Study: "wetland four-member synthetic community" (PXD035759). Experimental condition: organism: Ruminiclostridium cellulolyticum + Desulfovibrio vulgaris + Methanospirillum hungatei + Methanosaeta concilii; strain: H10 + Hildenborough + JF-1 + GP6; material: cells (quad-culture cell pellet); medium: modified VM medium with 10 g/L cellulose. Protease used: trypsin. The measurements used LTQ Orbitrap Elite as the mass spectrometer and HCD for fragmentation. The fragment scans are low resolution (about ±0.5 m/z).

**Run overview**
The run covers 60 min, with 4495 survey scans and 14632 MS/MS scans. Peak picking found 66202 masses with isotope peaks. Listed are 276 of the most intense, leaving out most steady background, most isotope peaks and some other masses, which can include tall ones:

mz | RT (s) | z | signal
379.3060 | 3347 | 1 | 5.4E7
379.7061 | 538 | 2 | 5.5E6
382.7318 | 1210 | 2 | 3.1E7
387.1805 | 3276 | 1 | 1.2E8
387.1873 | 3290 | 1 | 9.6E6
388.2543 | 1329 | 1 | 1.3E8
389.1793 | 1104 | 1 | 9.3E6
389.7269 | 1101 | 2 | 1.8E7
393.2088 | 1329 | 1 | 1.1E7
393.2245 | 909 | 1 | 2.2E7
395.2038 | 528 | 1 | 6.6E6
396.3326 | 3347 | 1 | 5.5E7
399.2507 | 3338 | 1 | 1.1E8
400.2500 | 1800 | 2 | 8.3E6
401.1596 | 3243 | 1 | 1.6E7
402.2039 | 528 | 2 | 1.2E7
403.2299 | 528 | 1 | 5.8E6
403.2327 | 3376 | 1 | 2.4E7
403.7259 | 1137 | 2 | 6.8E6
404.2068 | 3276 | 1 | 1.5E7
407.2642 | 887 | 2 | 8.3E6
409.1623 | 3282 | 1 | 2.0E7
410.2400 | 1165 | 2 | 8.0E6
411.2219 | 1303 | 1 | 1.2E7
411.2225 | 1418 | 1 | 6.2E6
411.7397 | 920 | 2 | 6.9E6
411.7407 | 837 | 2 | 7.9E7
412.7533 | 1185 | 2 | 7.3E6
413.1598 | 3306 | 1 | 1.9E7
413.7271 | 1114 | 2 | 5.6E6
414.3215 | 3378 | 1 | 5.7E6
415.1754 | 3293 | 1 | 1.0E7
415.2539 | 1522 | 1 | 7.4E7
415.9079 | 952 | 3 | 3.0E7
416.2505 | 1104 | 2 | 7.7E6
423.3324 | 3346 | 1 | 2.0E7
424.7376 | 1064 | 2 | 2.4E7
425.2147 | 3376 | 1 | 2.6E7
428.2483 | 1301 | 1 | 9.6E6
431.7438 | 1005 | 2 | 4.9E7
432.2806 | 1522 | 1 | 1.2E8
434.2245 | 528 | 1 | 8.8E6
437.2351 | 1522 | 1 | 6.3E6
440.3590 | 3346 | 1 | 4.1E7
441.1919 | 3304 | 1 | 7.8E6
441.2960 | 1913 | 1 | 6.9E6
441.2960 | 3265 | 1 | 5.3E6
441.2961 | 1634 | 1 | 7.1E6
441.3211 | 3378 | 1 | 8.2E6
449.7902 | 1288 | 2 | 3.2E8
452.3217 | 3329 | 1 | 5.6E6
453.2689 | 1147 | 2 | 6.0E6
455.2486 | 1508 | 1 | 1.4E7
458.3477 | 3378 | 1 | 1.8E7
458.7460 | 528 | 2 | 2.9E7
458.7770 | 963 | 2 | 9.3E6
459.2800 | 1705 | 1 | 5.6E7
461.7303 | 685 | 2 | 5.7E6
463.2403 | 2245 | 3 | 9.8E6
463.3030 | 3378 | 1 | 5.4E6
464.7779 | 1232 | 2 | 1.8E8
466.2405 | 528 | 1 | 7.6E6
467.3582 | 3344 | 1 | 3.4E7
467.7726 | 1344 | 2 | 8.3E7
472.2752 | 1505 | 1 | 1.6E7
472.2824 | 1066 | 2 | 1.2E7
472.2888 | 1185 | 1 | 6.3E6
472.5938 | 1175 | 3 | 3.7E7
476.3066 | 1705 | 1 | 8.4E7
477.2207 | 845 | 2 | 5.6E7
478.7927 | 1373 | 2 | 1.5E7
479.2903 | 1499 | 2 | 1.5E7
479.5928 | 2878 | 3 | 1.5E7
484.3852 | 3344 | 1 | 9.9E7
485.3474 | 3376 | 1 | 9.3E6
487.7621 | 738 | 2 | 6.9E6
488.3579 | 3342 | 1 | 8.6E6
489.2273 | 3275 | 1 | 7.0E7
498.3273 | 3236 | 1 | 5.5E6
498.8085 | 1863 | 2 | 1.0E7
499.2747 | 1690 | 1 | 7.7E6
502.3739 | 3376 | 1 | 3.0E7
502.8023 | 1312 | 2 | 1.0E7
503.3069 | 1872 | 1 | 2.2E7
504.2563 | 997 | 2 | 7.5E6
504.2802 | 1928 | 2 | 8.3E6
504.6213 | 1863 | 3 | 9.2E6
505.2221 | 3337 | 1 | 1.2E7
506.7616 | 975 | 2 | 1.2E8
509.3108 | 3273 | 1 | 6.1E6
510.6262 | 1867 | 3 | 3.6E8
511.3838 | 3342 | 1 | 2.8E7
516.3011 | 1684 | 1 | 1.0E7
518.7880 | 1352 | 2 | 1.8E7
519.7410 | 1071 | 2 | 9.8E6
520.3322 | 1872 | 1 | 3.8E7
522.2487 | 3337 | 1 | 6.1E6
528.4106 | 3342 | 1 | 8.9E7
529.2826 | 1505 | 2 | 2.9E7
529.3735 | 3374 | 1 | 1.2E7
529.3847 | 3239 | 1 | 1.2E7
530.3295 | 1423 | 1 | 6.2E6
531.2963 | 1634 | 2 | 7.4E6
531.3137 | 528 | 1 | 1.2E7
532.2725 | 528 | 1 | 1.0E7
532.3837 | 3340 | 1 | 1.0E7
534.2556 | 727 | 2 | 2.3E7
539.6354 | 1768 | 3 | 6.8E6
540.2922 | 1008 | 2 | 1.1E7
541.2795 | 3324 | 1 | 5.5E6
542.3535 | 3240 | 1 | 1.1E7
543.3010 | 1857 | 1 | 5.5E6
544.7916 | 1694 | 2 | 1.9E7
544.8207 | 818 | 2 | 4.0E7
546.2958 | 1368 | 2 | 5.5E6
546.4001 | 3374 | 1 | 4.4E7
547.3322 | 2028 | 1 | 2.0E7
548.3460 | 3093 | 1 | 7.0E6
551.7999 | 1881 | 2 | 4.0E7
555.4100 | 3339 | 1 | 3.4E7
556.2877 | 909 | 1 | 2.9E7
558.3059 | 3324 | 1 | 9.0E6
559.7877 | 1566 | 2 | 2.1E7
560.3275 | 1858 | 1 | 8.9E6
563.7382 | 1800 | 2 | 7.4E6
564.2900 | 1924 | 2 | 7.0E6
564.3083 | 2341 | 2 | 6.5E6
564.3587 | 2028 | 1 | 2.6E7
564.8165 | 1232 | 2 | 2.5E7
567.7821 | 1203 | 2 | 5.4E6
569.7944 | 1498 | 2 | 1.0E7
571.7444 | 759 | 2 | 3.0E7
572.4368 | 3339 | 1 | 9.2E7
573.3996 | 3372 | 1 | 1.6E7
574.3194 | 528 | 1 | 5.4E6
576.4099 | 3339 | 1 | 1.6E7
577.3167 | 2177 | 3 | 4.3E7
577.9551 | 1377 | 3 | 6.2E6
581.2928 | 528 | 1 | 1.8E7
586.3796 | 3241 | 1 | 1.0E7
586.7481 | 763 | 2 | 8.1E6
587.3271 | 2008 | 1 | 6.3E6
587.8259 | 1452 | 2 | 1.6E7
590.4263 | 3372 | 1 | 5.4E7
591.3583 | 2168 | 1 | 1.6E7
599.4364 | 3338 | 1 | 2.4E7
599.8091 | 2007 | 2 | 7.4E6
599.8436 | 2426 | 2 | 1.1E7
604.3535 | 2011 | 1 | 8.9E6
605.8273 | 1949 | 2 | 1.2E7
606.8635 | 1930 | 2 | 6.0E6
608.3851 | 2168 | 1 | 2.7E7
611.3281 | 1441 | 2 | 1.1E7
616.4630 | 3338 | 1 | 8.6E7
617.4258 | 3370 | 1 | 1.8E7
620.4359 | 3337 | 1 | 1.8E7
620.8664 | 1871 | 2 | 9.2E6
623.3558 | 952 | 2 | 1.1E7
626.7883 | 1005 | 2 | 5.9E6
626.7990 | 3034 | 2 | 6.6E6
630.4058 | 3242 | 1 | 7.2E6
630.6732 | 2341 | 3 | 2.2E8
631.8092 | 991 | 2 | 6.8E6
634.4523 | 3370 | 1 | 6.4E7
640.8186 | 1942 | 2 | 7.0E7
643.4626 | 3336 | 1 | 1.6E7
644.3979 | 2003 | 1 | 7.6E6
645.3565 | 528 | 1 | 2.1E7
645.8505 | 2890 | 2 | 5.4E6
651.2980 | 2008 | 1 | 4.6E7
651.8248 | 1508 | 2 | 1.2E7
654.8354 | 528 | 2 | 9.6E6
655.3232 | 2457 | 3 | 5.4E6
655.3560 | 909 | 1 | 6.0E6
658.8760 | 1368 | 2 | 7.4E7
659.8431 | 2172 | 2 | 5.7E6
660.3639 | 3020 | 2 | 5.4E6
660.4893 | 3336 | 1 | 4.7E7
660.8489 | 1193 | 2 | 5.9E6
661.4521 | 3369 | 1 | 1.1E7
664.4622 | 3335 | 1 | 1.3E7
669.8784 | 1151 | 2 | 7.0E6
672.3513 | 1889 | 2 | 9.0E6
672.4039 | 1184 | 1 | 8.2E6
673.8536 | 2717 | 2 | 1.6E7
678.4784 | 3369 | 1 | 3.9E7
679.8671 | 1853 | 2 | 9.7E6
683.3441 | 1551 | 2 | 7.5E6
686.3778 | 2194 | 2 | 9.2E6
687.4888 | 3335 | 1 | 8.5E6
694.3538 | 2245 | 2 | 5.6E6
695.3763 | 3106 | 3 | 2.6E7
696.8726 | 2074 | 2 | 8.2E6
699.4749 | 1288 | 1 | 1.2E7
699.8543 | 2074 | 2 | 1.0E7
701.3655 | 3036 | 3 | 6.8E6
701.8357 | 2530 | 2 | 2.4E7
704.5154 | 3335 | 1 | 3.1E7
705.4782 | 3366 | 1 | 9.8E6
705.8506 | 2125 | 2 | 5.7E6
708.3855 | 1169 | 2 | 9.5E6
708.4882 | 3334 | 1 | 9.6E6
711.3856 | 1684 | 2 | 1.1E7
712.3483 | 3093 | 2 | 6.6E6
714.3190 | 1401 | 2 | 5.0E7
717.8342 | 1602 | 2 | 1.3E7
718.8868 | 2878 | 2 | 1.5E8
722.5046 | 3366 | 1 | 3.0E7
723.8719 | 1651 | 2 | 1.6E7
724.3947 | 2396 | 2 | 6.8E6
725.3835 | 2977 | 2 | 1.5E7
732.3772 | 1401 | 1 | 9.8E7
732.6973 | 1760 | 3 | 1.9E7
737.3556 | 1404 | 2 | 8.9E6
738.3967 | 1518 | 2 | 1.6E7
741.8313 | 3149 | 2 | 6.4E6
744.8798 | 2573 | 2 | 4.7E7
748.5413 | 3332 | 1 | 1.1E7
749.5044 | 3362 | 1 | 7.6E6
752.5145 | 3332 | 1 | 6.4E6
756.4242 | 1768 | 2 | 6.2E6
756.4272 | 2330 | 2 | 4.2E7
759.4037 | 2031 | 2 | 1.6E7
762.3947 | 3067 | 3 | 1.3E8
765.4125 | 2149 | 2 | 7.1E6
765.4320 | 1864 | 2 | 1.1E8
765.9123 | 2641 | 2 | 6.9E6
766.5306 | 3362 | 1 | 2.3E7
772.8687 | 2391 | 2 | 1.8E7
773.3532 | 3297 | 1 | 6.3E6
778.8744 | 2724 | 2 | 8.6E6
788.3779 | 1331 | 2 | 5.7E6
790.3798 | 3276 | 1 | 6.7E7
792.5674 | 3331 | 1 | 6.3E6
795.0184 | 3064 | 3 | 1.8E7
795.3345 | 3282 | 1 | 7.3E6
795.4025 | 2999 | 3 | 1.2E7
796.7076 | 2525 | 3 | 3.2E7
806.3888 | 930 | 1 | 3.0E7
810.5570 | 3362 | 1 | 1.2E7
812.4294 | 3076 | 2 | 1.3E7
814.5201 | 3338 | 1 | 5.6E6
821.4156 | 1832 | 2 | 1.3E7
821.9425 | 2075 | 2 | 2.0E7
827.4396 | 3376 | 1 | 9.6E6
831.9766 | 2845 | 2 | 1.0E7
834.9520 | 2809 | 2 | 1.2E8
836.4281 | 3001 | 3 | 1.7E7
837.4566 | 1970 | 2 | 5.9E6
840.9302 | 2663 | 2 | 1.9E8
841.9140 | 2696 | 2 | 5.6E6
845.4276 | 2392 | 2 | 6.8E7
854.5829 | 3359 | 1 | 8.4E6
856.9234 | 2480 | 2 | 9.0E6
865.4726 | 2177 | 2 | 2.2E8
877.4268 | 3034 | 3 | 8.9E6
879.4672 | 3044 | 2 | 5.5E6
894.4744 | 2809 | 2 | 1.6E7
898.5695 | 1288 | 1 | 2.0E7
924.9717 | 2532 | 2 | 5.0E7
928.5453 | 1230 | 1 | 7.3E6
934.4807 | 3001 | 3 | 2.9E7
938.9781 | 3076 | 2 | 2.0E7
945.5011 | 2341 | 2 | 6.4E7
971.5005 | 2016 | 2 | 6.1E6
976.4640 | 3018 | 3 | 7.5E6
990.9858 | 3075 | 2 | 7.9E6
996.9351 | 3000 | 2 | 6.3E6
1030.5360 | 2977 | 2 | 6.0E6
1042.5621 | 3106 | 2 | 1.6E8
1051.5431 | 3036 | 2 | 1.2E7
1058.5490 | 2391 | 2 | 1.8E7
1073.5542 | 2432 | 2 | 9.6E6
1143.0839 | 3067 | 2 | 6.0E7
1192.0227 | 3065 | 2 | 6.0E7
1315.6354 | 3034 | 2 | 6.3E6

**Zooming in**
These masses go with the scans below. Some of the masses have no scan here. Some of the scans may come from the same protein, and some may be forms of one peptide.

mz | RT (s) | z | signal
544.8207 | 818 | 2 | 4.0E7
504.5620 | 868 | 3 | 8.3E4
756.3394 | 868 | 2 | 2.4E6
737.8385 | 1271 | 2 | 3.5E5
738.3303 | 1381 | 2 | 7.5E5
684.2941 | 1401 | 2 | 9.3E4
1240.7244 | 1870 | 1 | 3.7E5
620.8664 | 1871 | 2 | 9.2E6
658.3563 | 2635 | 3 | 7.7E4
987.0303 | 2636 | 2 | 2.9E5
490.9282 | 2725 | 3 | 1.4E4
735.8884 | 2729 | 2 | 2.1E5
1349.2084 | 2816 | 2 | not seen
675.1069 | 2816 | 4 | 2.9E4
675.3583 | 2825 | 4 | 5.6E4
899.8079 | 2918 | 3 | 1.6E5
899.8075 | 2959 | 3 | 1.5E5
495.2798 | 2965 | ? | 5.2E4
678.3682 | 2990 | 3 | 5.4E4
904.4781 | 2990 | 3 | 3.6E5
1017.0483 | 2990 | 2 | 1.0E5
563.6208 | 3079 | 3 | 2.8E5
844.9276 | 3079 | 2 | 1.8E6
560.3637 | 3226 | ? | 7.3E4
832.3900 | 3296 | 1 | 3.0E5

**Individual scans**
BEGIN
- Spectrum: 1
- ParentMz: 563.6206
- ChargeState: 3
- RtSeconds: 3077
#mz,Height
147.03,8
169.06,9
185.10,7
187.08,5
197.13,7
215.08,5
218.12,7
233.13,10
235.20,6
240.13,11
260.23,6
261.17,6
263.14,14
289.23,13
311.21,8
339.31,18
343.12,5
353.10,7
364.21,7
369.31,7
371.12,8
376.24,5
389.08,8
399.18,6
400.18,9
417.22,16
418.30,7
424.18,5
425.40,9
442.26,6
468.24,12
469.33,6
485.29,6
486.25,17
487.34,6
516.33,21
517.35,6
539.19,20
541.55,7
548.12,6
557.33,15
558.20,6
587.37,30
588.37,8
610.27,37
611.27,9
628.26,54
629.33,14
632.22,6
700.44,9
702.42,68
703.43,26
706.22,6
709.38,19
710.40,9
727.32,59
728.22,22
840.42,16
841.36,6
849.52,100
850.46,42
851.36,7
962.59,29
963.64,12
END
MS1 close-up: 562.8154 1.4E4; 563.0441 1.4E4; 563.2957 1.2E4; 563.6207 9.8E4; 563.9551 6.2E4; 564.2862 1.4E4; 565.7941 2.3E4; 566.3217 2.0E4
Peptide: EGSDPAAVIFDAVQAAK
Chance of being right: 0.99
Competing matches: none found
Identified fragments: 147.03 = y1, 169.06 = b2-H2O, 187.08 = b2, 218.12 = y2, 289.23 = y3, 364.21 = b8^2, 371.12 = b4-H2O, 389.08 = b4, 400.18 = y4-NH3, 417.22 = y4, 425.40 = y8^2, 468.24 = b5-H2O, 485.29 = b10-H2O^2, 486.25 = b5, 487.34 = b5+i, 516.33 = y5, 517.35 = y5+i, 539.19 = b6-H2O, 557.33 = b6, 558.20 = b6+i, 587.37 = y6, 588.37 = y6+i, 610.27 = b7-H2O, 611.27 = b7-H2O+i, 628.26 = b7, 629.33 = b7+i, 702.42 = y7, 703.43 = y7+i, 709.38 = b8-H2O, 710.40 = b8-H2O+i, 727.32 = b8, 728.22 = b8+i, 840.42 = b9, 841.36 = b9+i, 849.52 = y8, 850.46 = y8+i, 962.59 = y9, 963.64 = y9+i

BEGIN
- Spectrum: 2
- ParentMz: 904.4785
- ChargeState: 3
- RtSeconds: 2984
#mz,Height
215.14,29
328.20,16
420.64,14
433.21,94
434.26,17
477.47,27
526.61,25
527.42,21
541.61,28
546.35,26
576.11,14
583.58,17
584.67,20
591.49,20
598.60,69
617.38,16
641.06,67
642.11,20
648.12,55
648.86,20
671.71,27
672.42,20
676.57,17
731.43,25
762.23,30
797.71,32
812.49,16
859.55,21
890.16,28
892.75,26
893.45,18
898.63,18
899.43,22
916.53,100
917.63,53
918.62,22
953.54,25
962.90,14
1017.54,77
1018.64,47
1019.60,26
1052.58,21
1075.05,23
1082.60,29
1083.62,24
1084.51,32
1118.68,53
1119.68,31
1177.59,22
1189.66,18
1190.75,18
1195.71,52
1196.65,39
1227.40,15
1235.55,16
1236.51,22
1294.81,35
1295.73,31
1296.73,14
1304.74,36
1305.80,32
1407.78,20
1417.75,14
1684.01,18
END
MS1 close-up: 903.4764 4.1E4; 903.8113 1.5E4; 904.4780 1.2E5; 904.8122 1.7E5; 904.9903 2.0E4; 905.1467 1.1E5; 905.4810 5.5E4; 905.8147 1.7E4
Peptide: ELPGADRETLLVLDATTGQNAISQAK
Chance of being right: 0.99
Competing matches: none found
Identified fragments: 215.14 = a2, 328.20 = y3-H2O, 433.21 = y4, 434.26 = y4+i, 546.35 = y5, 598.60 = b11^2, 617.38 = y6, 648.12 = b12^2, 731.43 = y7, 762.23 = b14^2, 797.71 = b15^2, 859.55 = y8, 899.43 = y9-NH3, 916.53 = y9, 917.63 = y9+i, 1017.54 = y10, 1018.64 = y10+i, 1082.60 = b10, 1118.68 = y11, 1119.68 = y11+i, 1177.59 = b11-H2O or y23-H2O^2, 1189.66 = y12, 1195.71 = b11, 1196.65 = b11+i, 1235.55 = y24^2, 1294.81 = b12, 1295.73 = b12+i, 1304.74 = y13, 1305.80 = y13+i, 1407.78 = b13, 1417.75 = y14

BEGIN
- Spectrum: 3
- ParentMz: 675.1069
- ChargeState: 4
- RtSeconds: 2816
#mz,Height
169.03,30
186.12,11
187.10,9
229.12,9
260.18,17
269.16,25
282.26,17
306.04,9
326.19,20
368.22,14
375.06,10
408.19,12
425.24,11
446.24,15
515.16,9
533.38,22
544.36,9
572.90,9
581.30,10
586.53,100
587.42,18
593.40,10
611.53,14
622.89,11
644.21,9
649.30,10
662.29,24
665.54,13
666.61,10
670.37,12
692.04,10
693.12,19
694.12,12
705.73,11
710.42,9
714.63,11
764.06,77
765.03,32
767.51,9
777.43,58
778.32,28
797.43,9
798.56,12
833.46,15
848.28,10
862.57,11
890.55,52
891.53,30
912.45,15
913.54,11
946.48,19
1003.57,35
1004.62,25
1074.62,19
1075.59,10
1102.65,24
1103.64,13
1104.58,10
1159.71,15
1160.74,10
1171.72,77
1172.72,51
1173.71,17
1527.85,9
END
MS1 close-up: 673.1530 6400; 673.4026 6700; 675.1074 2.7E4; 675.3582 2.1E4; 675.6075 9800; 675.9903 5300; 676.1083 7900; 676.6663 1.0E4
Peptide: AAYSSGKPAIGVGPGNVPAIIDESADIK
Chance of being right: 0.99
Competing matches: none found
Identified fragments: 260.18 = y2, 446.24 = y4, 533.38 = y5, 586.53 = y11^2, 662.29 = y6, 693.12 = y13^2, 714.63 = b16^2, 764.06 = b17^2, 777.43 = y7, 778.32 = y7+i, 798.56 = y16^2, 833.46 = b9, 848.28 = y17^2 or b19^2, 890.55 = y8, 891.53 = y8+i, 946.48 = b10, 1003.57 = y9 or b11, 1074.62 = y10, 1075.59 = y10+i, 1102.65 = b12, 1103.64 = b12+i, 1159.71 = b13, 1160.74 = b13+i, 1171.72 = y11, 1172.72 = y11+i

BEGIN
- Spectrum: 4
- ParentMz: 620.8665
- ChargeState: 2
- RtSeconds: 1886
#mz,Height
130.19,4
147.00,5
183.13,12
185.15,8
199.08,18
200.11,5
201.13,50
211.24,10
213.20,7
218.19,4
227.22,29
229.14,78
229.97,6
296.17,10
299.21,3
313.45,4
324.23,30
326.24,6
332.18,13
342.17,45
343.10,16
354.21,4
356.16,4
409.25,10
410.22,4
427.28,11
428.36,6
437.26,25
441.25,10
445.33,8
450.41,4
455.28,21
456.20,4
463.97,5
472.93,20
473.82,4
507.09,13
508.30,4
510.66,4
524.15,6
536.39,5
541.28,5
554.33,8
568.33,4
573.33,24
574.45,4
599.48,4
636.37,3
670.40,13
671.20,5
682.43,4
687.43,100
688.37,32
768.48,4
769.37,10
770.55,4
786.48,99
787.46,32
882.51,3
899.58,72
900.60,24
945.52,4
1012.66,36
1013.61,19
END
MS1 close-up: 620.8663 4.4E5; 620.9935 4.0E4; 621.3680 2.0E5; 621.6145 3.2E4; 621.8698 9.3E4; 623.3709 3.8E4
Peptide: EVILVNGALNAK
Chance of being right: 0.99
Competing matches: none found
Identified fragments: 130.19 = y1-NH3, 147.00 = y1, 201.13 = a2, 211.24 = b2-H2O, 218.19 = y2, 229.14 = b2, 324.23 = b3-H2O, 332.18 = y3, 342.17 = b3, 427.28 = a4 or y4-H2O, 437.26 = b4-H2O, 445.33 = y4, 450.41 = y9^2, 455.28 = b4, 456.20 = b4+i, 507.09 = y10^2, 536.39 = b5-H2O, 554.33 = b5, 573.33 = y6, 574.45 = y6+i, 670.40 = y7-NH3, 671.20 = y7-NH3+i, 687.43 = y7, 688.37 = y7+i, 769.37 = y8-NH3, 770.55 = y8-NH3+i, 786.48 = y8, 787.46 = y8+i, 882.51 = y9-NH3, 899.58 = y9, 900.60 = y9+i, 1012.66 = y10, 1013.61 = y10+i

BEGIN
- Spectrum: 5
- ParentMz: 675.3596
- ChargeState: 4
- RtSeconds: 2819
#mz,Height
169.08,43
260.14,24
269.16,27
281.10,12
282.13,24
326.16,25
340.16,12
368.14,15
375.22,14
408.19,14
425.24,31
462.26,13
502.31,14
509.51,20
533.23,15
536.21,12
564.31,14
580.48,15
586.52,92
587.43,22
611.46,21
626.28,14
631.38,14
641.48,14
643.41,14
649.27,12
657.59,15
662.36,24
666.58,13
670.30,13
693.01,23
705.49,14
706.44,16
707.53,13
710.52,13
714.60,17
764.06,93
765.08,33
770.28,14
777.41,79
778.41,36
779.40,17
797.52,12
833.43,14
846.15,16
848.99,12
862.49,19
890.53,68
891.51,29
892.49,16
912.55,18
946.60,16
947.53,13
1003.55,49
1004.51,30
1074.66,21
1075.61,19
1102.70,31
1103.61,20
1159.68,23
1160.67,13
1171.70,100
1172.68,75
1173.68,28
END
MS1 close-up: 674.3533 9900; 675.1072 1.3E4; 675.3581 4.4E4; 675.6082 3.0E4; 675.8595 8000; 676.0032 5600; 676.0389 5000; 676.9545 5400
Peptide: AAYSSGKPAIGVGPGNVPAIIDESADIK via the M+1 peak
Chance of being right: 0.99
Competing matches: none found
Identified fragments: 375.22 = y3 or b4-H2O, 462.26 = b5-H2O, 502.31 = b11^2 or y9^2, 533.23 = y5, 580.48 = b13^2, 586.52 = y11^2, 657.59 = b15^2, 662.36 = y6, 693.01 = y13^2, 705.49 = b16-H2O^2, 714.60 = b16^2, 764.06 = b17^2, 770.28 = y15^2, 777.41 = y7, 778.41 = y7+i, 833.43 = b9, 890.53 = y8, 891.51 = y8+i, 946.60 = b10, 1003.55 = y9 or b11, 1074.66 = y10, 1102.70 = b12, 1103.61 = b12+i, 1159.68 = b13, 1160.67 = b13+i, 1171.70 = y11, 1172.68 = y11+i

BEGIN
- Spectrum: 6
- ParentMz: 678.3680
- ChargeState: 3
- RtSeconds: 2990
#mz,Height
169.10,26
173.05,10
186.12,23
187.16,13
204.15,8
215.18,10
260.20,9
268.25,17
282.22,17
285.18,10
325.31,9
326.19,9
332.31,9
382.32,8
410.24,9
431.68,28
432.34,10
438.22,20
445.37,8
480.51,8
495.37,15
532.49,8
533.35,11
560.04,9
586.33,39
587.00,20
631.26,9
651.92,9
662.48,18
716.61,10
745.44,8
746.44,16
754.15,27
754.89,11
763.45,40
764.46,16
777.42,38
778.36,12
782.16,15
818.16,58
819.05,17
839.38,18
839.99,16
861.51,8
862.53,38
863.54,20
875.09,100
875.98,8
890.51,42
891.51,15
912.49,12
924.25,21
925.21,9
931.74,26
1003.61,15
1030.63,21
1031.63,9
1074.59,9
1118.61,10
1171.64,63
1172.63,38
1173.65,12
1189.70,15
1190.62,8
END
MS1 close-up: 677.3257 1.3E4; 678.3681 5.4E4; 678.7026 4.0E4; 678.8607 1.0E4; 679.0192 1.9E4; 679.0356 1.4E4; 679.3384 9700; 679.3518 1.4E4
Against scan 3, the neutral mass is about 664.32 Da lighter. The peaks in common include that scan's y2, y5, y6, y7, y8, y10, y11 and y11^2. Moved by the same mass: scan 3's b9 to 169.10 (b2 here), b10 to 282.22 (b3 here), b12 to 438.22 (b5 here), b13 to 495.37 (b6 here).
Peptide: PAIGVGPGNVPAIIDESADIK
Chance of being right: 0.99
Competing matches: none found
Identified fragments: 169.10 = b2, 260.20 = y2, 282.22 = b3, 438.22 = b5, 480.51 = b11^2, 495.37 = b6, 533.35 = y5, 586.33 = y11^2, 662.48 = y6, 745.44 = b9-H2O, 746.44 = b9-NH3, 763.45 = b9, 764.46 = b9+i, 777.42 = y7, 778.36 = y7+i, 862.53 = b10, 863.54 = b10+i, 890.51 = y8, 891.51 = y8+i, 1003.61 = y9, 1030.63 = b12, 1031.63 = b12+i, 1074.59 = y10, 1171.64 = y11, 1172.63 = y11+i

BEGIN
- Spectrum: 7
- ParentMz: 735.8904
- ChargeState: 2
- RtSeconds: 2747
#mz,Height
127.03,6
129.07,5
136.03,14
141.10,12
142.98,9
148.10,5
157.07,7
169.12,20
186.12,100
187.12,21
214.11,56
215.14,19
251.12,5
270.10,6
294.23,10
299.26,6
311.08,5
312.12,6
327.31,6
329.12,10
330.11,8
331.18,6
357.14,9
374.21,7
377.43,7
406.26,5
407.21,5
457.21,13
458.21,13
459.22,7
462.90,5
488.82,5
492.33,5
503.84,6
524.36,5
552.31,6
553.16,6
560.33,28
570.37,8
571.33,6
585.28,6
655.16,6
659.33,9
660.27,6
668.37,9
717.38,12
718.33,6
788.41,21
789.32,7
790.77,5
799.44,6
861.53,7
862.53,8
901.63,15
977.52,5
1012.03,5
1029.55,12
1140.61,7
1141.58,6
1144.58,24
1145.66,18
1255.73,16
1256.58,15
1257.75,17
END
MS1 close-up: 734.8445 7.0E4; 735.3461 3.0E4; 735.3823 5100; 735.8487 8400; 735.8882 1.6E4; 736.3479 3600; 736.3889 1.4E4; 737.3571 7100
Peptide: AAAIDQLEVWAQR
Chance of being right: 0.99
Competing matches: none found
Identified fragments: 142.98 = b2, 157.07 = y1-H2O, 186.12 = a3, 214.11 = b3, 299.26 = a4, 327.31 = b4, 357.14 = y3-NH3, 374.21 = y3, 552.31 = b6-H2O, 560.33 = y4, 570.37 = b6, 659.33 = y5, 788.41 = y6, 789.32 = y6+i, 901.63 = y7, 1029.55 = y8, 1140.61 = a11, 1144.58 = y9, 1145.66 = y9+i, 1257.75 = y10

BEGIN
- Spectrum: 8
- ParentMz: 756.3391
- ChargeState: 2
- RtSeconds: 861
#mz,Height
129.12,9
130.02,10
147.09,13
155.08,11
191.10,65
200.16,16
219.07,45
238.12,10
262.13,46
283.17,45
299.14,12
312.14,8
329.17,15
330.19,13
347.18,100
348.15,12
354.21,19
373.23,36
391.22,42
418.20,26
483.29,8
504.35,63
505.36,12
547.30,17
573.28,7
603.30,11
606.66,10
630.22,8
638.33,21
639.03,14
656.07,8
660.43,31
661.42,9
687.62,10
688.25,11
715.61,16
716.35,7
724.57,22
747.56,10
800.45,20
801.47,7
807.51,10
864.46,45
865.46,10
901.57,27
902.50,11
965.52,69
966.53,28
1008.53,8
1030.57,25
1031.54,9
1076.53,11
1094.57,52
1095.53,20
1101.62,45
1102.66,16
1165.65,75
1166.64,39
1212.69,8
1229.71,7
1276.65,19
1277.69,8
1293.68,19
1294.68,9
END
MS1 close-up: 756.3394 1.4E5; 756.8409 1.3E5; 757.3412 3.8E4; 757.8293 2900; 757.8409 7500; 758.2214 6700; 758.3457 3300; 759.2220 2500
Peptide: M[Oxidation]AQAETGM[Oxidation]GVIEDK
Chance of being right: 0.99
Competing matches: none found
Identified fragments: 129.12 = y1-H2O, 147.09 = y1, 191.10 = a2, 219.07 = b2, 262.13 = y2, 329.17 = b3-H2O, 347.18 = b3, 373.23 = y3-H2O, 391.22 = y3, 418.20 = b4, 483.29 = y9^2, 504.35 = y4, 505.36 = y4+i, 547.30 = b5, 603.30 = y5, 630.22 = b6-H2O, 660.43 = y6, 661.42 = y6+i, 688.25 = b7-NH3, 747.56 = p-H2O^2, 807.51 = y7, 864.46 = y8, 865.46 = y8+i, 965.52 = y9, 966.53 = y9+i, 1008.53 = b10, 1076.53 = y10-H2O, 1094.57 = y10, 1095.53 = y10+i, 1165.65 = y11, 1166.64 = y11+i, 1276.65 = y12-NH3, 1277.69 = y12-NH3+i, 1293.68 = y12, 1294.68 = y12+i

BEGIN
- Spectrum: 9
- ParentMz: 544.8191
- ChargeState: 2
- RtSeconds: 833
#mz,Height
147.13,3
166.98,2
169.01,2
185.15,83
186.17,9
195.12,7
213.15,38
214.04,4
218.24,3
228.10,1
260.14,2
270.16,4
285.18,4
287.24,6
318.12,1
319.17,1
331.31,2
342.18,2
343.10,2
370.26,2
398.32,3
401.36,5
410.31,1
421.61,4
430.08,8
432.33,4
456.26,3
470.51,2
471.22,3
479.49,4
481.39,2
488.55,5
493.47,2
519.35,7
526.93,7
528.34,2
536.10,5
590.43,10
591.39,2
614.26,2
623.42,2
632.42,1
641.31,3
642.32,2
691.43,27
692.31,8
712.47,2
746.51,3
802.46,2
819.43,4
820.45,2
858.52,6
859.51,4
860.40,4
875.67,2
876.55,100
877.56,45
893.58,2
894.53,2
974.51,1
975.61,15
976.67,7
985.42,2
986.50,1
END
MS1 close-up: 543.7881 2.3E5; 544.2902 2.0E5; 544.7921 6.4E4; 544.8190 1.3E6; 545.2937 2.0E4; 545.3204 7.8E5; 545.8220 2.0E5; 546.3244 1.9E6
Peptide: IVGQTASTIAK
Chance of being right: 0.99
Competing matches: none found
Identified fragments: 147.13 = y1, 185.15 = a2, 195.12 = b2-H2O, 213.15 = b2, 218.24 = y2, 270.16 = b3, 398.32 = b4, 432.33 = y4, 519.35 = y5, 590.43 = y6, 591.39 = y6+i, 691.43 = y7, 692.31 = y7+i, 819.43 = y8, 820.45 = y8+i, 858.52 = y9-H2O, 876.55 = y9, 877.56 = y9+i, 975.61 = y10, 976.67 = y10+i

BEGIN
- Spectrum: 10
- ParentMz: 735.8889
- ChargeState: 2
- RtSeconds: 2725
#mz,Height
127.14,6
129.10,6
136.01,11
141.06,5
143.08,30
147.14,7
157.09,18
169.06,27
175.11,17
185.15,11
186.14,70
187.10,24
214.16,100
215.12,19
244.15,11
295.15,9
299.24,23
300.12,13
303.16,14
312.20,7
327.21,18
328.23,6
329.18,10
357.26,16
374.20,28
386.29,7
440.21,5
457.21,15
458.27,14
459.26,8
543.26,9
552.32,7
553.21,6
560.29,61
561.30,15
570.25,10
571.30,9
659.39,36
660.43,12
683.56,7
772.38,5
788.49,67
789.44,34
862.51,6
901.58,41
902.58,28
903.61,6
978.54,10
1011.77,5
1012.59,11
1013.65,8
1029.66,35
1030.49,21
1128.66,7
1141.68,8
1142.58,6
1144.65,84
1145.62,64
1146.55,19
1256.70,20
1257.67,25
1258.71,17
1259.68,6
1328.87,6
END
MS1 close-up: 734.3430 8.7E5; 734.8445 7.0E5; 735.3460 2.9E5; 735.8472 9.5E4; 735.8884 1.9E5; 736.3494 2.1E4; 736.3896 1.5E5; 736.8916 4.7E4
The same precursor as scan 7 and at about the same time. The peaks in common include scan 7's y3, y4, y5, y6, y7, y8, y9 and y10.
Peptide: AAAIDQLEVWAQR
Chance of being right: 0.99
Competing matches: none found
Identified fragments: 143.08 = b2, 157.09 = y1-H2O, 175.11 = y1, 186.14 = a3, 214.16 = b3, 299.24 = a4, 303.16 = y2, 327.21 = b4, 357.26 = y3-NH3, 374.20 = y3, 543.26 = y4-NH3, 552.32 = b6-H2O, 560.29 = y4, 561.30 = y4+i, 570.25 = b6, 659.39 = y5, 660.43 = y5+i, 683.56 = b7, 788.49 = y6, 789.44 = y6+i, 901.58 = y7, 902.58 = y7+i, 1012.59 = y8-NH3, 1013.65 = y8-NH3+i, 1029.66 = y8, 1030.49 = y8+i, 1144.65 = y9, 1145.62 = y9+i, 1257.67 = y10, 1258.71 = y10+i, 1328.87 = y11

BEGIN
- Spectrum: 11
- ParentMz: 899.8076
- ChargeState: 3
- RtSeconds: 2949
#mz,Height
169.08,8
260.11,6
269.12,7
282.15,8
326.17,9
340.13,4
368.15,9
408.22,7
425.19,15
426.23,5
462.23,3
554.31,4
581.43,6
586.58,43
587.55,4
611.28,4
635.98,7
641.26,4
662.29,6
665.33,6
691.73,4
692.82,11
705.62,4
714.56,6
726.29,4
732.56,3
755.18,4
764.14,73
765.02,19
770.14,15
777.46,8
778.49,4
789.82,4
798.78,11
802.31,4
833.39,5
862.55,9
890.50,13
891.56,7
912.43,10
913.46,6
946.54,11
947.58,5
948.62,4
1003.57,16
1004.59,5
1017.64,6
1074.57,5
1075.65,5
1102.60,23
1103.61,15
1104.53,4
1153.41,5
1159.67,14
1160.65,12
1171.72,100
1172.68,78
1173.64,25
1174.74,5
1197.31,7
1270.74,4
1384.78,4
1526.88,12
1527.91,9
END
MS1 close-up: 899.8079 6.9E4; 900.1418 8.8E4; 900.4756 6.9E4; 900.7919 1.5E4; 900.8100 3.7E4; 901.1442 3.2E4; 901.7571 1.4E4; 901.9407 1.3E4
Same neutral mass as scan 3, in a different charge state, but 2 min later. Shared peaks include scan 3's y6, y7, y8, y10, y11, y11^2, y13^2 and y16^2.
Peptide: AAYSSGKPAIGVGPGNVPAIIDESADIK
Chance of being right: 0.99
Competing matches: none found
Identified fragments: 260.11 = y2, 462.23 = b5-H2O, 586.58 = y11^2, 635.98 = y12^2, 662.29 = y6, 665.33 = b7, 692.82 = y13^2, 714.56 = b16^2, 764.14 = b17^2, 770.14 = y15^2, 777.46 = y7, 778.49 = y7+i, 798.78 = y16^2, 833.39 = b9, 890.50 = y8, 891.56 = y8+i, 946.54 = b10, 947.58 = b10+i, 1003.57 = y9 or b11, 1074.57 = y10, 1075.65 = y10+i, 1102.60 = b12, 1103.61 = b12+i, 1159.67 = b13, 1160.65 = b13+i, 1171.72 = y11, 1172.68 = y11+i, 1270.74 = y12, 1384.78 = y13, 1526.88 = b17, 1527.91 = b17+i

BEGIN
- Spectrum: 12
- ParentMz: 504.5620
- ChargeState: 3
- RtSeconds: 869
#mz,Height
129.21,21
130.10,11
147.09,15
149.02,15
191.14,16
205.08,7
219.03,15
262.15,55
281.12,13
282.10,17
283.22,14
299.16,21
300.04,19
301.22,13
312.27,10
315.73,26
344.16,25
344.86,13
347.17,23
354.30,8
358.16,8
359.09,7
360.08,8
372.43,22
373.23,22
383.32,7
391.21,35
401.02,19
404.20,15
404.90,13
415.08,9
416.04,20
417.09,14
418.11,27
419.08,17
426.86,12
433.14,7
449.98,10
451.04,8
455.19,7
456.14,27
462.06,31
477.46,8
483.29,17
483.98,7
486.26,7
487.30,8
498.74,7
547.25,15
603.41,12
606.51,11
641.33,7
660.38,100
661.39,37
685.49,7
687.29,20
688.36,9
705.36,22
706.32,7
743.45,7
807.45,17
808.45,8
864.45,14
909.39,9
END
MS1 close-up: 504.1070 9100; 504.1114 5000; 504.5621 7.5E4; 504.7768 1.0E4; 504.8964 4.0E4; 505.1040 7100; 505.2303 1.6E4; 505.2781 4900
Same neutral mass as scan 8, at another charge and at about the same time. Recurring here: that scan's y1, y2, y3, y5, y6, y7, y8 and y9^2.
Peptide: M[Oxidation]AQAETGM[Oxidation]GVIEDK
Chance of being right: 0.99
Competing matches: none found
Identified fragments: 147.09 = y1, 191.14 = a2, 219.03 = b2, 262.15 = y2, 344.16 = b7-H2O^2, 347.17 = b3, 391.21 = y3, 404.20 = y7^2, 418.11 = b4, 426.86 = b8^2, 455.19 = b9^2, 483.29 = y9^2, 486.26 = y4-H2O, 487.30 = y4-NH3, 498.74 = p-H2O^3, 547.25 = b5, 603.41 = y5, 660.38 = y6, 661.39 = y6+i, 687.29 = b7-H2O, 688.36 = b7-H2O+i, 705.36 = b7, 706.32 = b7+i, 807.45 = y7, 808.45 = y7+i, 864.45 = y8, 909.39 = b9

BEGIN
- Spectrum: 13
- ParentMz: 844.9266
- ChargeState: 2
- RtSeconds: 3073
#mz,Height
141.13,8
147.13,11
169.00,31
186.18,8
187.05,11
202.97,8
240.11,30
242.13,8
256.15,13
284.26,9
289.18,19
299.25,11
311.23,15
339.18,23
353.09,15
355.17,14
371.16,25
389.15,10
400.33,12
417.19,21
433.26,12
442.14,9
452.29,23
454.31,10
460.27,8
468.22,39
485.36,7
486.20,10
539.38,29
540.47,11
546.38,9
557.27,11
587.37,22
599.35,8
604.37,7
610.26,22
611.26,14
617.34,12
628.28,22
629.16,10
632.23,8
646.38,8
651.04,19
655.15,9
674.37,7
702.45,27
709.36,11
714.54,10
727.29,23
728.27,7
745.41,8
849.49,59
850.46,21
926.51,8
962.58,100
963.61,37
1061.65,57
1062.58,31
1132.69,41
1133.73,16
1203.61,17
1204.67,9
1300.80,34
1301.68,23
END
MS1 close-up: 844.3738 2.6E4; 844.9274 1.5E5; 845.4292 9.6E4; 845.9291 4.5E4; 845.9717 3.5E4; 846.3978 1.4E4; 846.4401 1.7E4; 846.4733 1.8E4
Same neutral mass as scan 1, in a different charge state and at about the same time. Shared peaks include scan 1's b8, y1, y3, y4, y6, y7, y8 and y9.
Peptide: EGSDPAAVIFDAVQAAK
Chance of being right: 0.99
Competing matches: none found
Identified fragments: 147.13 = y1, 169.00 = b2-H2O, 187.05 = b2, 256.15 = b3-H2O, 289.18 = y3, 371.16 = b4-H2O, 389.15 = b4, 400.33 = y4-NH3, 417.19 = y4, 468.22 = b5-H2O, 486.20 = b5, 557.27 = b6, 587.37 = y6, 610.26 = b7-H2O, 628.28 = b7, 629.16 = b7+i, 651.04 = y13^2, 702.45 = y7, 709.36 = b8-H2O, 727.29 = b8, 728.27 = b8+i, 849.49 = y8, 850.46 = y8+i, 962.58 = y9, 963.61 = y9+i, 1061.65 = y10, 1062.58 = y10+i, 1132.69 = y11, 1133.73 = y11+i, 1203.61 = y12, 1204.67 = y12+i, 1300.80 = y13, 1301.68 = y13+i

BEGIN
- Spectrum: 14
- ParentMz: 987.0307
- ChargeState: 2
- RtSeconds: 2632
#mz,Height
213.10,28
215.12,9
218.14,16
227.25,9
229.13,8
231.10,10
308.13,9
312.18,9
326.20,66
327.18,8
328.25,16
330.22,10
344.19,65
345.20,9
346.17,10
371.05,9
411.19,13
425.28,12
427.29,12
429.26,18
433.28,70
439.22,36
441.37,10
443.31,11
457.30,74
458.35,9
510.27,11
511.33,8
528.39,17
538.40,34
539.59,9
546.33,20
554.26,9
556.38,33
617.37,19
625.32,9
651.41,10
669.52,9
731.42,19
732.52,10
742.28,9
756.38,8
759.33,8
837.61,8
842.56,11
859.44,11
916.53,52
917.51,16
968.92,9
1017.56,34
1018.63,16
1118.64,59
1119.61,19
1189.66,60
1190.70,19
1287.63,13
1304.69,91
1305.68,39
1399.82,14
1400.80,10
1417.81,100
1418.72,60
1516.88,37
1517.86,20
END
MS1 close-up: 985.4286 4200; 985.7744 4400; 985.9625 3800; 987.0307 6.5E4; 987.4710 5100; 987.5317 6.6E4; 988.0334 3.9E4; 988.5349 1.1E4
Compared with scan 2, this peptide measures about 738.37 Da lighter. Recurring here: that scan's y7, y8, y9, y10, y11, y12, y13 and y14. Moved by the same mass: that scan's b10 to 344.19 (b3 here), b11 to 457.30 (b4 here), b12 to 556.38 (b5 here), b13 to 669.52 (b6 here).
Peptide: ETLLVLDATTGQNAISQAK
Chance of being right: 0.99
Competing matches: none found
Identified fragments: 213.10 = b2-H2O, 218.14 = y2, 231.10 = b2, 326.20 = b3-H2O, 328.25 = y3-H2O, 344.19 = b3, 346.17 = y3, 429.26 = a4, 433.28 = y4, 439.22 = b4-H2O, 457.30 = b4, 458.35 = b4+i, 528.39 = a5 or y5-H2O, 538.40 = b5-H2O, 539.59 = b5-H2O+i, 546.33 = y5, 556.38 = b5, 617.37 = y6, 651.41 = b6-H2O, 669.52 = b6, 731.42 = y7, 732.52 = y7+i, 837.61 = b8-H2O, 842.56 = y8-NH3, 859.44 = y8, 916.53 = y9, 917.51 = y9+i, 1017.56 = y10, 1018.63 = y10+i, 1118.64 = y11, 1119.61 = y11+i, 1189.66 = y12, 1190.70 = y12+i, 1287.63 = y13-NH3, 1304.69 = y13, 1305.68 = y13+i, 1399.82 = a14 or y14-H2O, 1417.81 = y14, 1418.72 = y14+i, 1516.88 = y15, 1517.86 = y15+i

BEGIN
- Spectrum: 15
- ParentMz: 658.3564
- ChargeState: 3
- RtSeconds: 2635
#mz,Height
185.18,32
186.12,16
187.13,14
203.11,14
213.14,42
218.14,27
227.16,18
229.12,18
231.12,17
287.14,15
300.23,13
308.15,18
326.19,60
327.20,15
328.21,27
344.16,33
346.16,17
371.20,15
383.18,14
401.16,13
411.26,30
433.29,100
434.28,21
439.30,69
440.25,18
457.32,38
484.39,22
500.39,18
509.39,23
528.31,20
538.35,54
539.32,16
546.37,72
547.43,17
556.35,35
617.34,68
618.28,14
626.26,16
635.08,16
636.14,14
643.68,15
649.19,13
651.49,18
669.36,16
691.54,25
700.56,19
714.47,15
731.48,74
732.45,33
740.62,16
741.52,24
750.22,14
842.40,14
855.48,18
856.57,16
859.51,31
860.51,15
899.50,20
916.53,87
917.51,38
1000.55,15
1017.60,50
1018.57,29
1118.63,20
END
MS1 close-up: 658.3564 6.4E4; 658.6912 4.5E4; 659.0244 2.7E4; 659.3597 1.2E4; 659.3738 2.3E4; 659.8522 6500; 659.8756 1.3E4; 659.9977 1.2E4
The same neutral mass as scan 14, at another charge and at about the same time. The peaks in common include scan 14's y4, y5, y6, y7, y8, y9, y10 and y11.
Peptide: ETLLVLDATTGQNAISQAK
Chance of being right: 0.99
Competing matches: none found
Identified fragments: 203.11 = a2, 213.14 = b2-H2O, 218.14 = y2, 231.12 = b2, 326.19 = b3-H2O, 328.21 = y3-H2O, 344.16 = b3, 346.16 = y3, 433.29 = y4, 434.28 = y4+i, 439.30 = b4-H2O, 440.25 = b4-H2O+i, 457.32 = b4, 509.39 = y10^2, 538.35 = b5-H2O, 539.32 = b5-H2O+i, 546.37 = y5, 547.43 = y5+i, 556.35 = b5, 617.34 = y6, 618.28 = y6+i, 651.49 = b6-H2O, 669.36 = b6, 700.56 = y14-H2O^2, 714.47 = b14^2 or y7-NH3, 731.48 = y7, 732.45 = y7+i, 855.48 = b8, 859.51 = y8, 860.51 = y8+i, 899.50 = y9-NH3, 916.53 = y9, 917.51 = y9+i, 1000.55 = y10-NH3, 1017.60 = y10, 1018.57 = y10+i, 1118.63 = y11

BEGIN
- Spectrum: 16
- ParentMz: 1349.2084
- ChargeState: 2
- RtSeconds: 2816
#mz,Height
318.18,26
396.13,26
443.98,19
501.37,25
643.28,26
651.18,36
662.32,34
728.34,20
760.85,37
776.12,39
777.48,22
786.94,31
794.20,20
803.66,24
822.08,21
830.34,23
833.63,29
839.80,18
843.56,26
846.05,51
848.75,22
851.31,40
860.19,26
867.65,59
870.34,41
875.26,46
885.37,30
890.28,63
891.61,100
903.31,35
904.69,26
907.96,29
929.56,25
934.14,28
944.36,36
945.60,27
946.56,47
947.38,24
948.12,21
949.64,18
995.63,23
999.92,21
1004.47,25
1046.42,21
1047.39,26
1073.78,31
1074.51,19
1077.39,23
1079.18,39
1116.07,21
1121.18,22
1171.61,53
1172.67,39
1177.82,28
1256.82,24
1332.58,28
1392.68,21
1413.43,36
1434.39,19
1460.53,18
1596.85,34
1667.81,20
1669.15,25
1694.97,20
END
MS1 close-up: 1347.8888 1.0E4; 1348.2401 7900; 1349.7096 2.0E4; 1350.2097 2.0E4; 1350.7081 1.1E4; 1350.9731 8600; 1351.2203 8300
Same neutral mass as scan 11, in a different charge state, but 2 min earlier. Shared peaks include scan 11's b9, b10, y6, y7, y8, y10 and y11.
Peptide: AAYSSGKPAIGVGPGNVPAIIDESADIK
Chance of being right: 0.90
Competing matches: none found
Identified fragments: 662.32 = y6, 777.48 = y7, 833.63 = b9, 890.28 = y8, 904.69 = b20^2, 929.56 = b10-NH3, 946.56 = b10, 947.38 = b10+i, 1074.51 = y10, 1171.61 = y11, 1172.67 = y11+i, 1256.82 = b14, 1694.97 = y17 or b19

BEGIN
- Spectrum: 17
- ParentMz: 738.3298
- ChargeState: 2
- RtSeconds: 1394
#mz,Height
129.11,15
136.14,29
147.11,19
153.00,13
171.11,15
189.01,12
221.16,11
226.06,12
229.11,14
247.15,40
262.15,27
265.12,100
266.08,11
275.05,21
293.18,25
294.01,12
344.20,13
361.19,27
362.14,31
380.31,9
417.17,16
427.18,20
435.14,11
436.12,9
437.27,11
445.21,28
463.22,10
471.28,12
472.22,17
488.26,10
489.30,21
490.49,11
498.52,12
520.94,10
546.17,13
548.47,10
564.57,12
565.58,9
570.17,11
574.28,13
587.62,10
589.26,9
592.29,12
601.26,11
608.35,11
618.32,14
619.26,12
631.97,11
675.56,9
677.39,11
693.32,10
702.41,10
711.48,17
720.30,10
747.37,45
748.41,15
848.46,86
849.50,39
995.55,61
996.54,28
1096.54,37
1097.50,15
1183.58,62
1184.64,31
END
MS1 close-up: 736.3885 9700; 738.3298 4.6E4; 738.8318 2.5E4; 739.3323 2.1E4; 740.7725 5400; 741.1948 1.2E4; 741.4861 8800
Peptide: EYSTFTQ[Deamidated]EQVDK
Chance of being right: 0.95
Competing matches: none found
Identified fragments: 129.11 = y1-H2O, 136.14 = imm(Y), 147.11 = y1, 262.15 = y2, 265.12 = a2, 275.05 = b2-H2O, 293.18 = b2, 344.20 = y3-NH3, 361.19 = y3, 362.14 = b3-H2O, 380.31 = b3, 463.22 = b4-H2O, 471.28 = y4-H2O, 472.22 = y4-NH3, 489.30 = y4, 498.52 = y8^2, 592.29 = y10^2, 601.26 = y5-NH3, 618.32 = y5, 747.37 = y6, 748.41 = y6+i, 848.46 = y7, 849.50 = y7+i, 995.55 = y8, 996.54 = y8+i, 1096.54 = y9, 1183.58 = y10, 1184.64 = y10+i

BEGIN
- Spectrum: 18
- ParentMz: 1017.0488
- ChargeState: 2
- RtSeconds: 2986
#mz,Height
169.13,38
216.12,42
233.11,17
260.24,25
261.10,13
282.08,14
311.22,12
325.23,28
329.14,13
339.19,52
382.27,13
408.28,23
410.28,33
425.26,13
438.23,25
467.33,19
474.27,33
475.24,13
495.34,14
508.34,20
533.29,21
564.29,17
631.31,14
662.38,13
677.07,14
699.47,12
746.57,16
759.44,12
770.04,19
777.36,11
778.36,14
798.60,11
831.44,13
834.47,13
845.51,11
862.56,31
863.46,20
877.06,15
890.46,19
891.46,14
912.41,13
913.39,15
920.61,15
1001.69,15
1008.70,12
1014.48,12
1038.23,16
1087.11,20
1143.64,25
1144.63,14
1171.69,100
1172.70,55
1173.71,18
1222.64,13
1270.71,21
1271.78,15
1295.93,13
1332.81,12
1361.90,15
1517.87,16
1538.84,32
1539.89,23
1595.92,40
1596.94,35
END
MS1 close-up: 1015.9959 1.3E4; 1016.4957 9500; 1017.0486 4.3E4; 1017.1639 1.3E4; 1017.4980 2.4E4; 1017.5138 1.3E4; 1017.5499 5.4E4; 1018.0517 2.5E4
Same neutral mass as scan 6, at another charge and at about the same time. The peaks in common include scan 6's b6, b10, y2, y5, y6, y7, y8 and y11.
Peptide: PAIGVGPGNVPAIIDESADIK
Chance of being right: 0.99
Competing matches: none found
Identified fragments: 169.13 = b2, 260.24 = y2, 282.08 = b3, 311.22 = a4, 339.19 = b4, 410.28 = a5, 438.23 = b5, 467.33 = a6, 495.34 = b6, 533.29 = y5, 564.29 = a7, 631.31 = b8-H2O, 662.38 = y6, 759.44 = y7-H2O, 770.04 = y15^2, 777.36 = y7, 798.60 = y16^2, 834.47 = a10, 845.51 = b10-NH3, 862.56 = b10, 863.46 = b10+i, 890.46 = y8, 891.46 = y8+i, 1143.64 = b13, 1144.63 = b13+i, 1171.69 = y11, 1172.70 = y11+i, 1270.71 = y12, 1271.78 = y12+i, 1538.84 = y15, 1539.89 = y15+i, 1595.92 = y16, 1596.94 = y16+i

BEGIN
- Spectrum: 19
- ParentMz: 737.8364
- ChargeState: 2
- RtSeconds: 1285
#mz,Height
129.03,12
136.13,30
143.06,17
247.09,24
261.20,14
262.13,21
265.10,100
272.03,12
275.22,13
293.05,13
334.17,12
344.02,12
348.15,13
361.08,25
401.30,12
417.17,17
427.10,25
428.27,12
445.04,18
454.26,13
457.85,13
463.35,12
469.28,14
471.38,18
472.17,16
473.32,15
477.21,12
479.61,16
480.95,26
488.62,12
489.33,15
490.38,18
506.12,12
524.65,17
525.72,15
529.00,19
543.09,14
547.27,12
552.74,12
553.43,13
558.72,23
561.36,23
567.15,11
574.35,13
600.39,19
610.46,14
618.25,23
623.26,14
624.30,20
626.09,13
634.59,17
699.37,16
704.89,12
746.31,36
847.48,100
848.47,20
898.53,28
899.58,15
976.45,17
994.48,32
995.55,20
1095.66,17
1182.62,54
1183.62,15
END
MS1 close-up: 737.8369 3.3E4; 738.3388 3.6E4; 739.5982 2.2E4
Relative to scan 17, the neutral mass is about 0.99 Da lighter. The peaks in common include scan 17's b2, y2, y3, y4 and y5.
Peptide: EYSTFTQEQVDK
Chance of being right: 0.99
Competing matches: none found
Identified fragments: 129.03 = y1-H2O, 136.13 = imm(Y), 262.13 = y2, 265.10 = a2, 275.22 = b2-H2O, 293.05 = b2, 361.08 = y3, 489.33 = y4, 600.39 = a5 or y5-H2O, 618.25 = y5, 746.31 = y6, 847.48 = y7, 848.47 = y7+i, 976.45 = y8-H2O, 994.48 = y8, 995.55 = y8+i, 1095.66 = y9, 1182.62 = y10, 1183.62 = y10+i

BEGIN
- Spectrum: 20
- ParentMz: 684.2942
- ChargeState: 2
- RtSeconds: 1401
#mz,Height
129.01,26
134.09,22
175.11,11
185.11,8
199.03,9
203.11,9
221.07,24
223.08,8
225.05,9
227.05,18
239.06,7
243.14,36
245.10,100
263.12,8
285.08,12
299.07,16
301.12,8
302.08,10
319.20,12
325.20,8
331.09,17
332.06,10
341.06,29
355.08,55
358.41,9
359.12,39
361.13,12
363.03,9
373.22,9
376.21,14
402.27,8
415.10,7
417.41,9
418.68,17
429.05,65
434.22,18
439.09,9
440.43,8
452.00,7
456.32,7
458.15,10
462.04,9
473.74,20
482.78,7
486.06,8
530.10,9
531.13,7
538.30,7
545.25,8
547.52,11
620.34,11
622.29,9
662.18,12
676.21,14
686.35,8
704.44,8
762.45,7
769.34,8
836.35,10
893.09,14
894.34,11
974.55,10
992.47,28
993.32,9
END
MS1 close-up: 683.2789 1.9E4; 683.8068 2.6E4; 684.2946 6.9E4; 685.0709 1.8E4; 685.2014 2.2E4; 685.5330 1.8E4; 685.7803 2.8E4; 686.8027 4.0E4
Peptide: MAQAETGM[Oxidation]GVIED
Chance of being right: 0.99
Competing matches: none found
Identified fragments: 134.09 = y1, 175.11 = a2, 185.11 = b2-H2O, 203.11 = b2, 245.10 = y2-H2O, 263.12 = y2, 331.09 = b3, 376.21 = y3, 402.27 = b4, 836.35 = b8, 992.47 = b10, 993.32 = b10+i

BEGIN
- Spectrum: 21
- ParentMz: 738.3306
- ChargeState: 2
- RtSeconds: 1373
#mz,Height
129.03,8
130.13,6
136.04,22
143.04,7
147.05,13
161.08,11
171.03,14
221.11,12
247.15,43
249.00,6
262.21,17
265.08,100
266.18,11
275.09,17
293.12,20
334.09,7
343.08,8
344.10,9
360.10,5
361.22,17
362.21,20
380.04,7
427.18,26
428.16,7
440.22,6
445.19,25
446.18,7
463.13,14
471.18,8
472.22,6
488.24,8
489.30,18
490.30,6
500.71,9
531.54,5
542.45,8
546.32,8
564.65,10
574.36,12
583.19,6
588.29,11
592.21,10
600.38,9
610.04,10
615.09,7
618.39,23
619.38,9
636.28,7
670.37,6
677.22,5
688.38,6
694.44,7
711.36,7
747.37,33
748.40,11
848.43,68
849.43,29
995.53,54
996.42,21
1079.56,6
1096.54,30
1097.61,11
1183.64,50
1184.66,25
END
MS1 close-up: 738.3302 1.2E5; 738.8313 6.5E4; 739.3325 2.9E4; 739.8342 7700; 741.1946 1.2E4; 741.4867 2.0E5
Same precursor as scan 17 and at about the same time. Shared peaks include that scan's y4, y5, y6, y7, y8, y9, y10 and y10^2.
Peptide: EYSTFTQ[Deamidated]EQVDK
Chance of being right: 0.98
Competing matches: none found
Identified fragments: 136.04 = imm(Y), 147.05 = y1, 262.21 = y2, 265.08 = a2, 275.09 = b2-H2O, 293.12 = b2, 361.22 = y3, 362.21 = b3-H2O, 380.04 = b3, 463.13 = b4-H2O, 489.30 = y4, 490.30 = y4+i, 592.21 = y10^2, 600.38 = a5 or y5-H2O, 618.39 = y5, 619.38 = y5+i, 711.36 = b6-H2O, 747.37 = y6, 748.40 = y6+i, 848.43 = y7, 849.43 = y7+i, 995.53 = y8, 996.42 = y8+i, 1079.56 = y9-NH3, 1096.54 = y9, 1097.61 = y9+i, 1183.64 = y10, 1184.66 = y10+i

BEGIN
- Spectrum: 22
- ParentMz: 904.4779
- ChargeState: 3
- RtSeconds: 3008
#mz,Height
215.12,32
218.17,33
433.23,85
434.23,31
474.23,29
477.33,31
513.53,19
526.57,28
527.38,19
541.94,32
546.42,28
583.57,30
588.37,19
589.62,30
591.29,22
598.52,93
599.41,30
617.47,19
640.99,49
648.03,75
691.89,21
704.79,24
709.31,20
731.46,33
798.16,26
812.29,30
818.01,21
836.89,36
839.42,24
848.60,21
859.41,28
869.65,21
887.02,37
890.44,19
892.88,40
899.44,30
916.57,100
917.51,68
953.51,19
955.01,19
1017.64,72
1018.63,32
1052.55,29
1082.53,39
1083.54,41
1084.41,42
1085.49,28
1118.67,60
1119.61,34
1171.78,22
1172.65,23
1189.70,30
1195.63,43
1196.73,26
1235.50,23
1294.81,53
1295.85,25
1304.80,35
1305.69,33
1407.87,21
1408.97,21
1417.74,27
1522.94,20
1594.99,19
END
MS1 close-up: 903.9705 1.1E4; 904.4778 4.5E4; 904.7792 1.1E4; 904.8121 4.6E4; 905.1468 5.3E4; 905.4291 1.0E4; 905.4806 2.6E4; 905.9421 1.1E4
Same precursor as scan 2 and at about the same time. The peaks in common include that scan's y8, y9, y10, y11, y12, y13, y14 and y24^2.
Peptide: ELPGADRETLLVLDATTGQNAISQAK
Chance of being right: 0.99
Competing matches: none found
Identified fragments: 215.12 = a2, 218.17 = y2, 433.23 = y4, 434.23 = y4+i, 541.94 = b10^2, 546.42 = y5, 598.52 = b11^2, 617.47 = y6, 648.03 = b12^2, 704.79 = b13^2 or y20-H2O^3, 709.31 = y14^2, 731.46 = y7, 859.41 = y8, 899.44 = y9-NH3, 916.57 = y9, 917.51 = y9+i, 1017.64 = y10, 1018.63 = y10+i, 1082.53 = b10, 1083.54 = b21^2, 1118.67 = y11, 1119.61 = y11+i, 1172.65 = y12-NH3, 1189.70 = y12, 1195.63 = b11, 1196.73 = b11+i, 1235.50 = y24^2, 1294.81 = b12, 1295.85 = b12+i, 1304.80 = y13, 1305.69 = y13+i, 1407.87 = b13, 1408.97 = b13+i, 1417.74 = y14, 1522.94 = b14

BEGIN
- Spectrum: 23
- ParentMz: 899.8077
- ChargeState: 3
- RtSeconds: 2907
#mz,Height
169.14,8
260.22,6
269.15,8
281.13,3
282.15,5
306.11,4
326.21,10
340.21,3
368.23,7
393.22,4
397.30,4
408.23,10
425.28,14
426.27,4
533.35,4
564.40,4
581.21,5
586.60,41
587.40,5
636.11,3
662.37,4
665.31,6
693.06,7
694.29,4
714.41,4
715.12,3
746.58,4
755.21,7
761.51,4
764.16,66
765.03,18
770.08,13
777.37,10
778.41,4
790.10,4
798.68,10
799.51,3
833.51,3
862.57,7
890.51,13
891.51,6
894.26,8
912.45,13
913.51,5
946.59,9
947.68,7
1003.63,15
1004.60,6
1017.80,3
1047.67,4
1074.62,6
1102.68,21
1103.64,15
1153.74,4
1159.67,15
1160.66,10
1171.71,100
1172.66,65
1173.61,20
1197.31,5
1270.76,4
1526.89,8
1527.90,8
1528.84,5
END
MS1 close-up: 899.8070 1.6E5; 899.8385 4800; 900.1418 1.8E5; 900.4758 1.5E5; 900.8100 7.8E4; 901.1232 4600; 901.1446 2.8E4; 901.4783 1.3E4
The same precursor as scan 11. The peaks in common include scan 11's y8, y11, y11^2, y12, y12^2, y13^2, y15^2 and y16^2.
Peptide: AAYSSGKPAIGVGPGNVPAIIDESADIK
Chance of being right: 0.99
Competing matches: none found
Identified fragments: 260.22 = y2, 269.15 = b6^2, 306.11 = b3, 393.22 = b4, 533.35 = y5, 586.60 = y11^2, 636.11 = y12^2, 662.37 = y6, 665.31 = b7, 693.06 = y13^2, 714.41 = b16^2, 764.16 = b17^2, 770.08 = y15^2, 777.37 = y7, 778.41 = y7+i, 798.68 = y16^2, 833.51 = b9, 890.51 = y8, 891.51 = y8+i, 894.26 = p-H2O^3, 946.59 = b10, 1003.63 = y9 or b11, 1102.68 = b12, 1103.64 = b12+i, 1159.67 = b13, 1160.66 = b13+i, 1171.71 = y11, 1172.66 = y11+i, 1270.76 = y12, 1526.89 = b17, 1527.90 = b17+i

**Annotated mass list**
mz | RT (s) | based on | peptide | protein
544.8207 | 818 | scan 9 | IVGQTASTIAK | Aldehyde-alcohol dehydrogenase (B8I0G2)
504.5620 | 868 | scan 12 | M[Oxidation]AQAETGM[Oxidation]GVIEDK | Aldehyde-alcohol dehydrogenase (B8I0G2)
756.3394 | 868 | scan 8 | M[Oxidation]AQAETGM[Oxidation]GVIEDK | Aldehyde-alcohol dehydrogenase (B8I0G2)
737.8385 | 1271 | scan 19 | EYSTFTQEQVDK | Aldehyde-alcohol dehydrogenase (B8I0G2)
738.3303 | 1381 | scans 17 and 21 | EYSTFTQ[Deamidated]EQVDK | Aldehyde-alcohol dehydrogenase (B8I0G2)
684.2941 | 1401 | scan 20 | MAQAETGM[Oxidation]GVIED | Aldehyde-alcohol dehydrogenase (B8I0G2)
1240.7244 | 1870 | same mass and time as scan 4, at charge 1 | EVILVNGALNAK | Aldehyde-alcohol dehydrogenase (B8I0G2)
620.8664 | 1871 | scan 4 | EVILVNGALNAK | Aldehyde-alcohol dehydrogenase (B8I0G2)
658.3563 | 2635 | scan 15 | ETLLVLDATTGQNAISQAK | ftsY
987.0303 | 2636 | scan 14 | ETLLVLDATTGQNAISQAK | ftsY
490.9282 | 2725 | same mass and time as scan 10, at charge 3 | AAAIDQLEVWAQR | ftsY
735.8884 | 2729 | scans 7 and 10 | AAAIDQLEVWAQR | ftsY
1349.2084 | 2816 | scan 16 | AAYSSGKPAIGVGPGNVPAIIDESADIK | Aldehyde-alcohol dehydrogenase (B8I0G2)
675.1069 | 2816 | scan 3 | AAYSSGKPAIGVGPGNVPAIIDESADIK | Aldehyde-alcohol dehydrogenase (B8I0G2)
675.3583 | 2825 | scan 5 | AAYSSGKPAIGVGPGNVPAIIDESADIK via the M+1 peak | Aldehyde-alcohol dehydrogenase (B8I0G2)
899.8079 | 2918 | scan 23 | AAYSSGKPAIGVGPGNVPAIIDESADIK | Aldehyde-alcohol dehydrogenase (B8I0G2)
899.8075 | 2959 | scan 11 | AAYSSGKPAIGVGPGNVPAIIDESADIK | Aldehyde-alcohol dehydrogenase (B8I0G2)
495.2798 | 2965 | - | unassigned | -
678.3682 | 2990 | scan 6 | PAIGVGPGNVPAIIDESADIK | Aldehyde-alcohol dehydrogenase (B8I0G2)
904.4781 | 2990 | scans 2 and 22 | ELPGADRETLLVLDATTGQNAISQAK | ftsY
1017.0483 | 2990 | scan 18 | PAIGVGPGNVPAIIDESADIK | Aldehyde-alcohol dehydrogenase (B8I0G2)
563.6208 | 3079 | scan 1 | EGSDPAAVIFDAVQAAK | ftsY
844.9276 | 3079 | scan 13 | EGSDPAAVIFDAVQAAK | ftsY
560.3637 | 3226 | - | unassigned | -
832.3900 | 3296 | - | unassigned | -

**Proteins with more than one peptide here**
- Scans 1, 2, 7, 10, 13, 14, 15 and 22: 4 peptides of Signal recognition particle receptor FtsY (ftsY, B8I7R9). These scans cover residues 142-154, 164-180 and 215-240 of its 302 residues.
- Scans 3, 4, 5, 6, 8, 9, 11, 12, 16, 17, 18, 19, 20, 21 and 23: 7 peptides of Aldehyde-alcohol dehydrogenase (Ccel_3198, B8I0G2). These scans cover residues 27-38, 57-70, 204-231 and 287-309 of its 867 residues.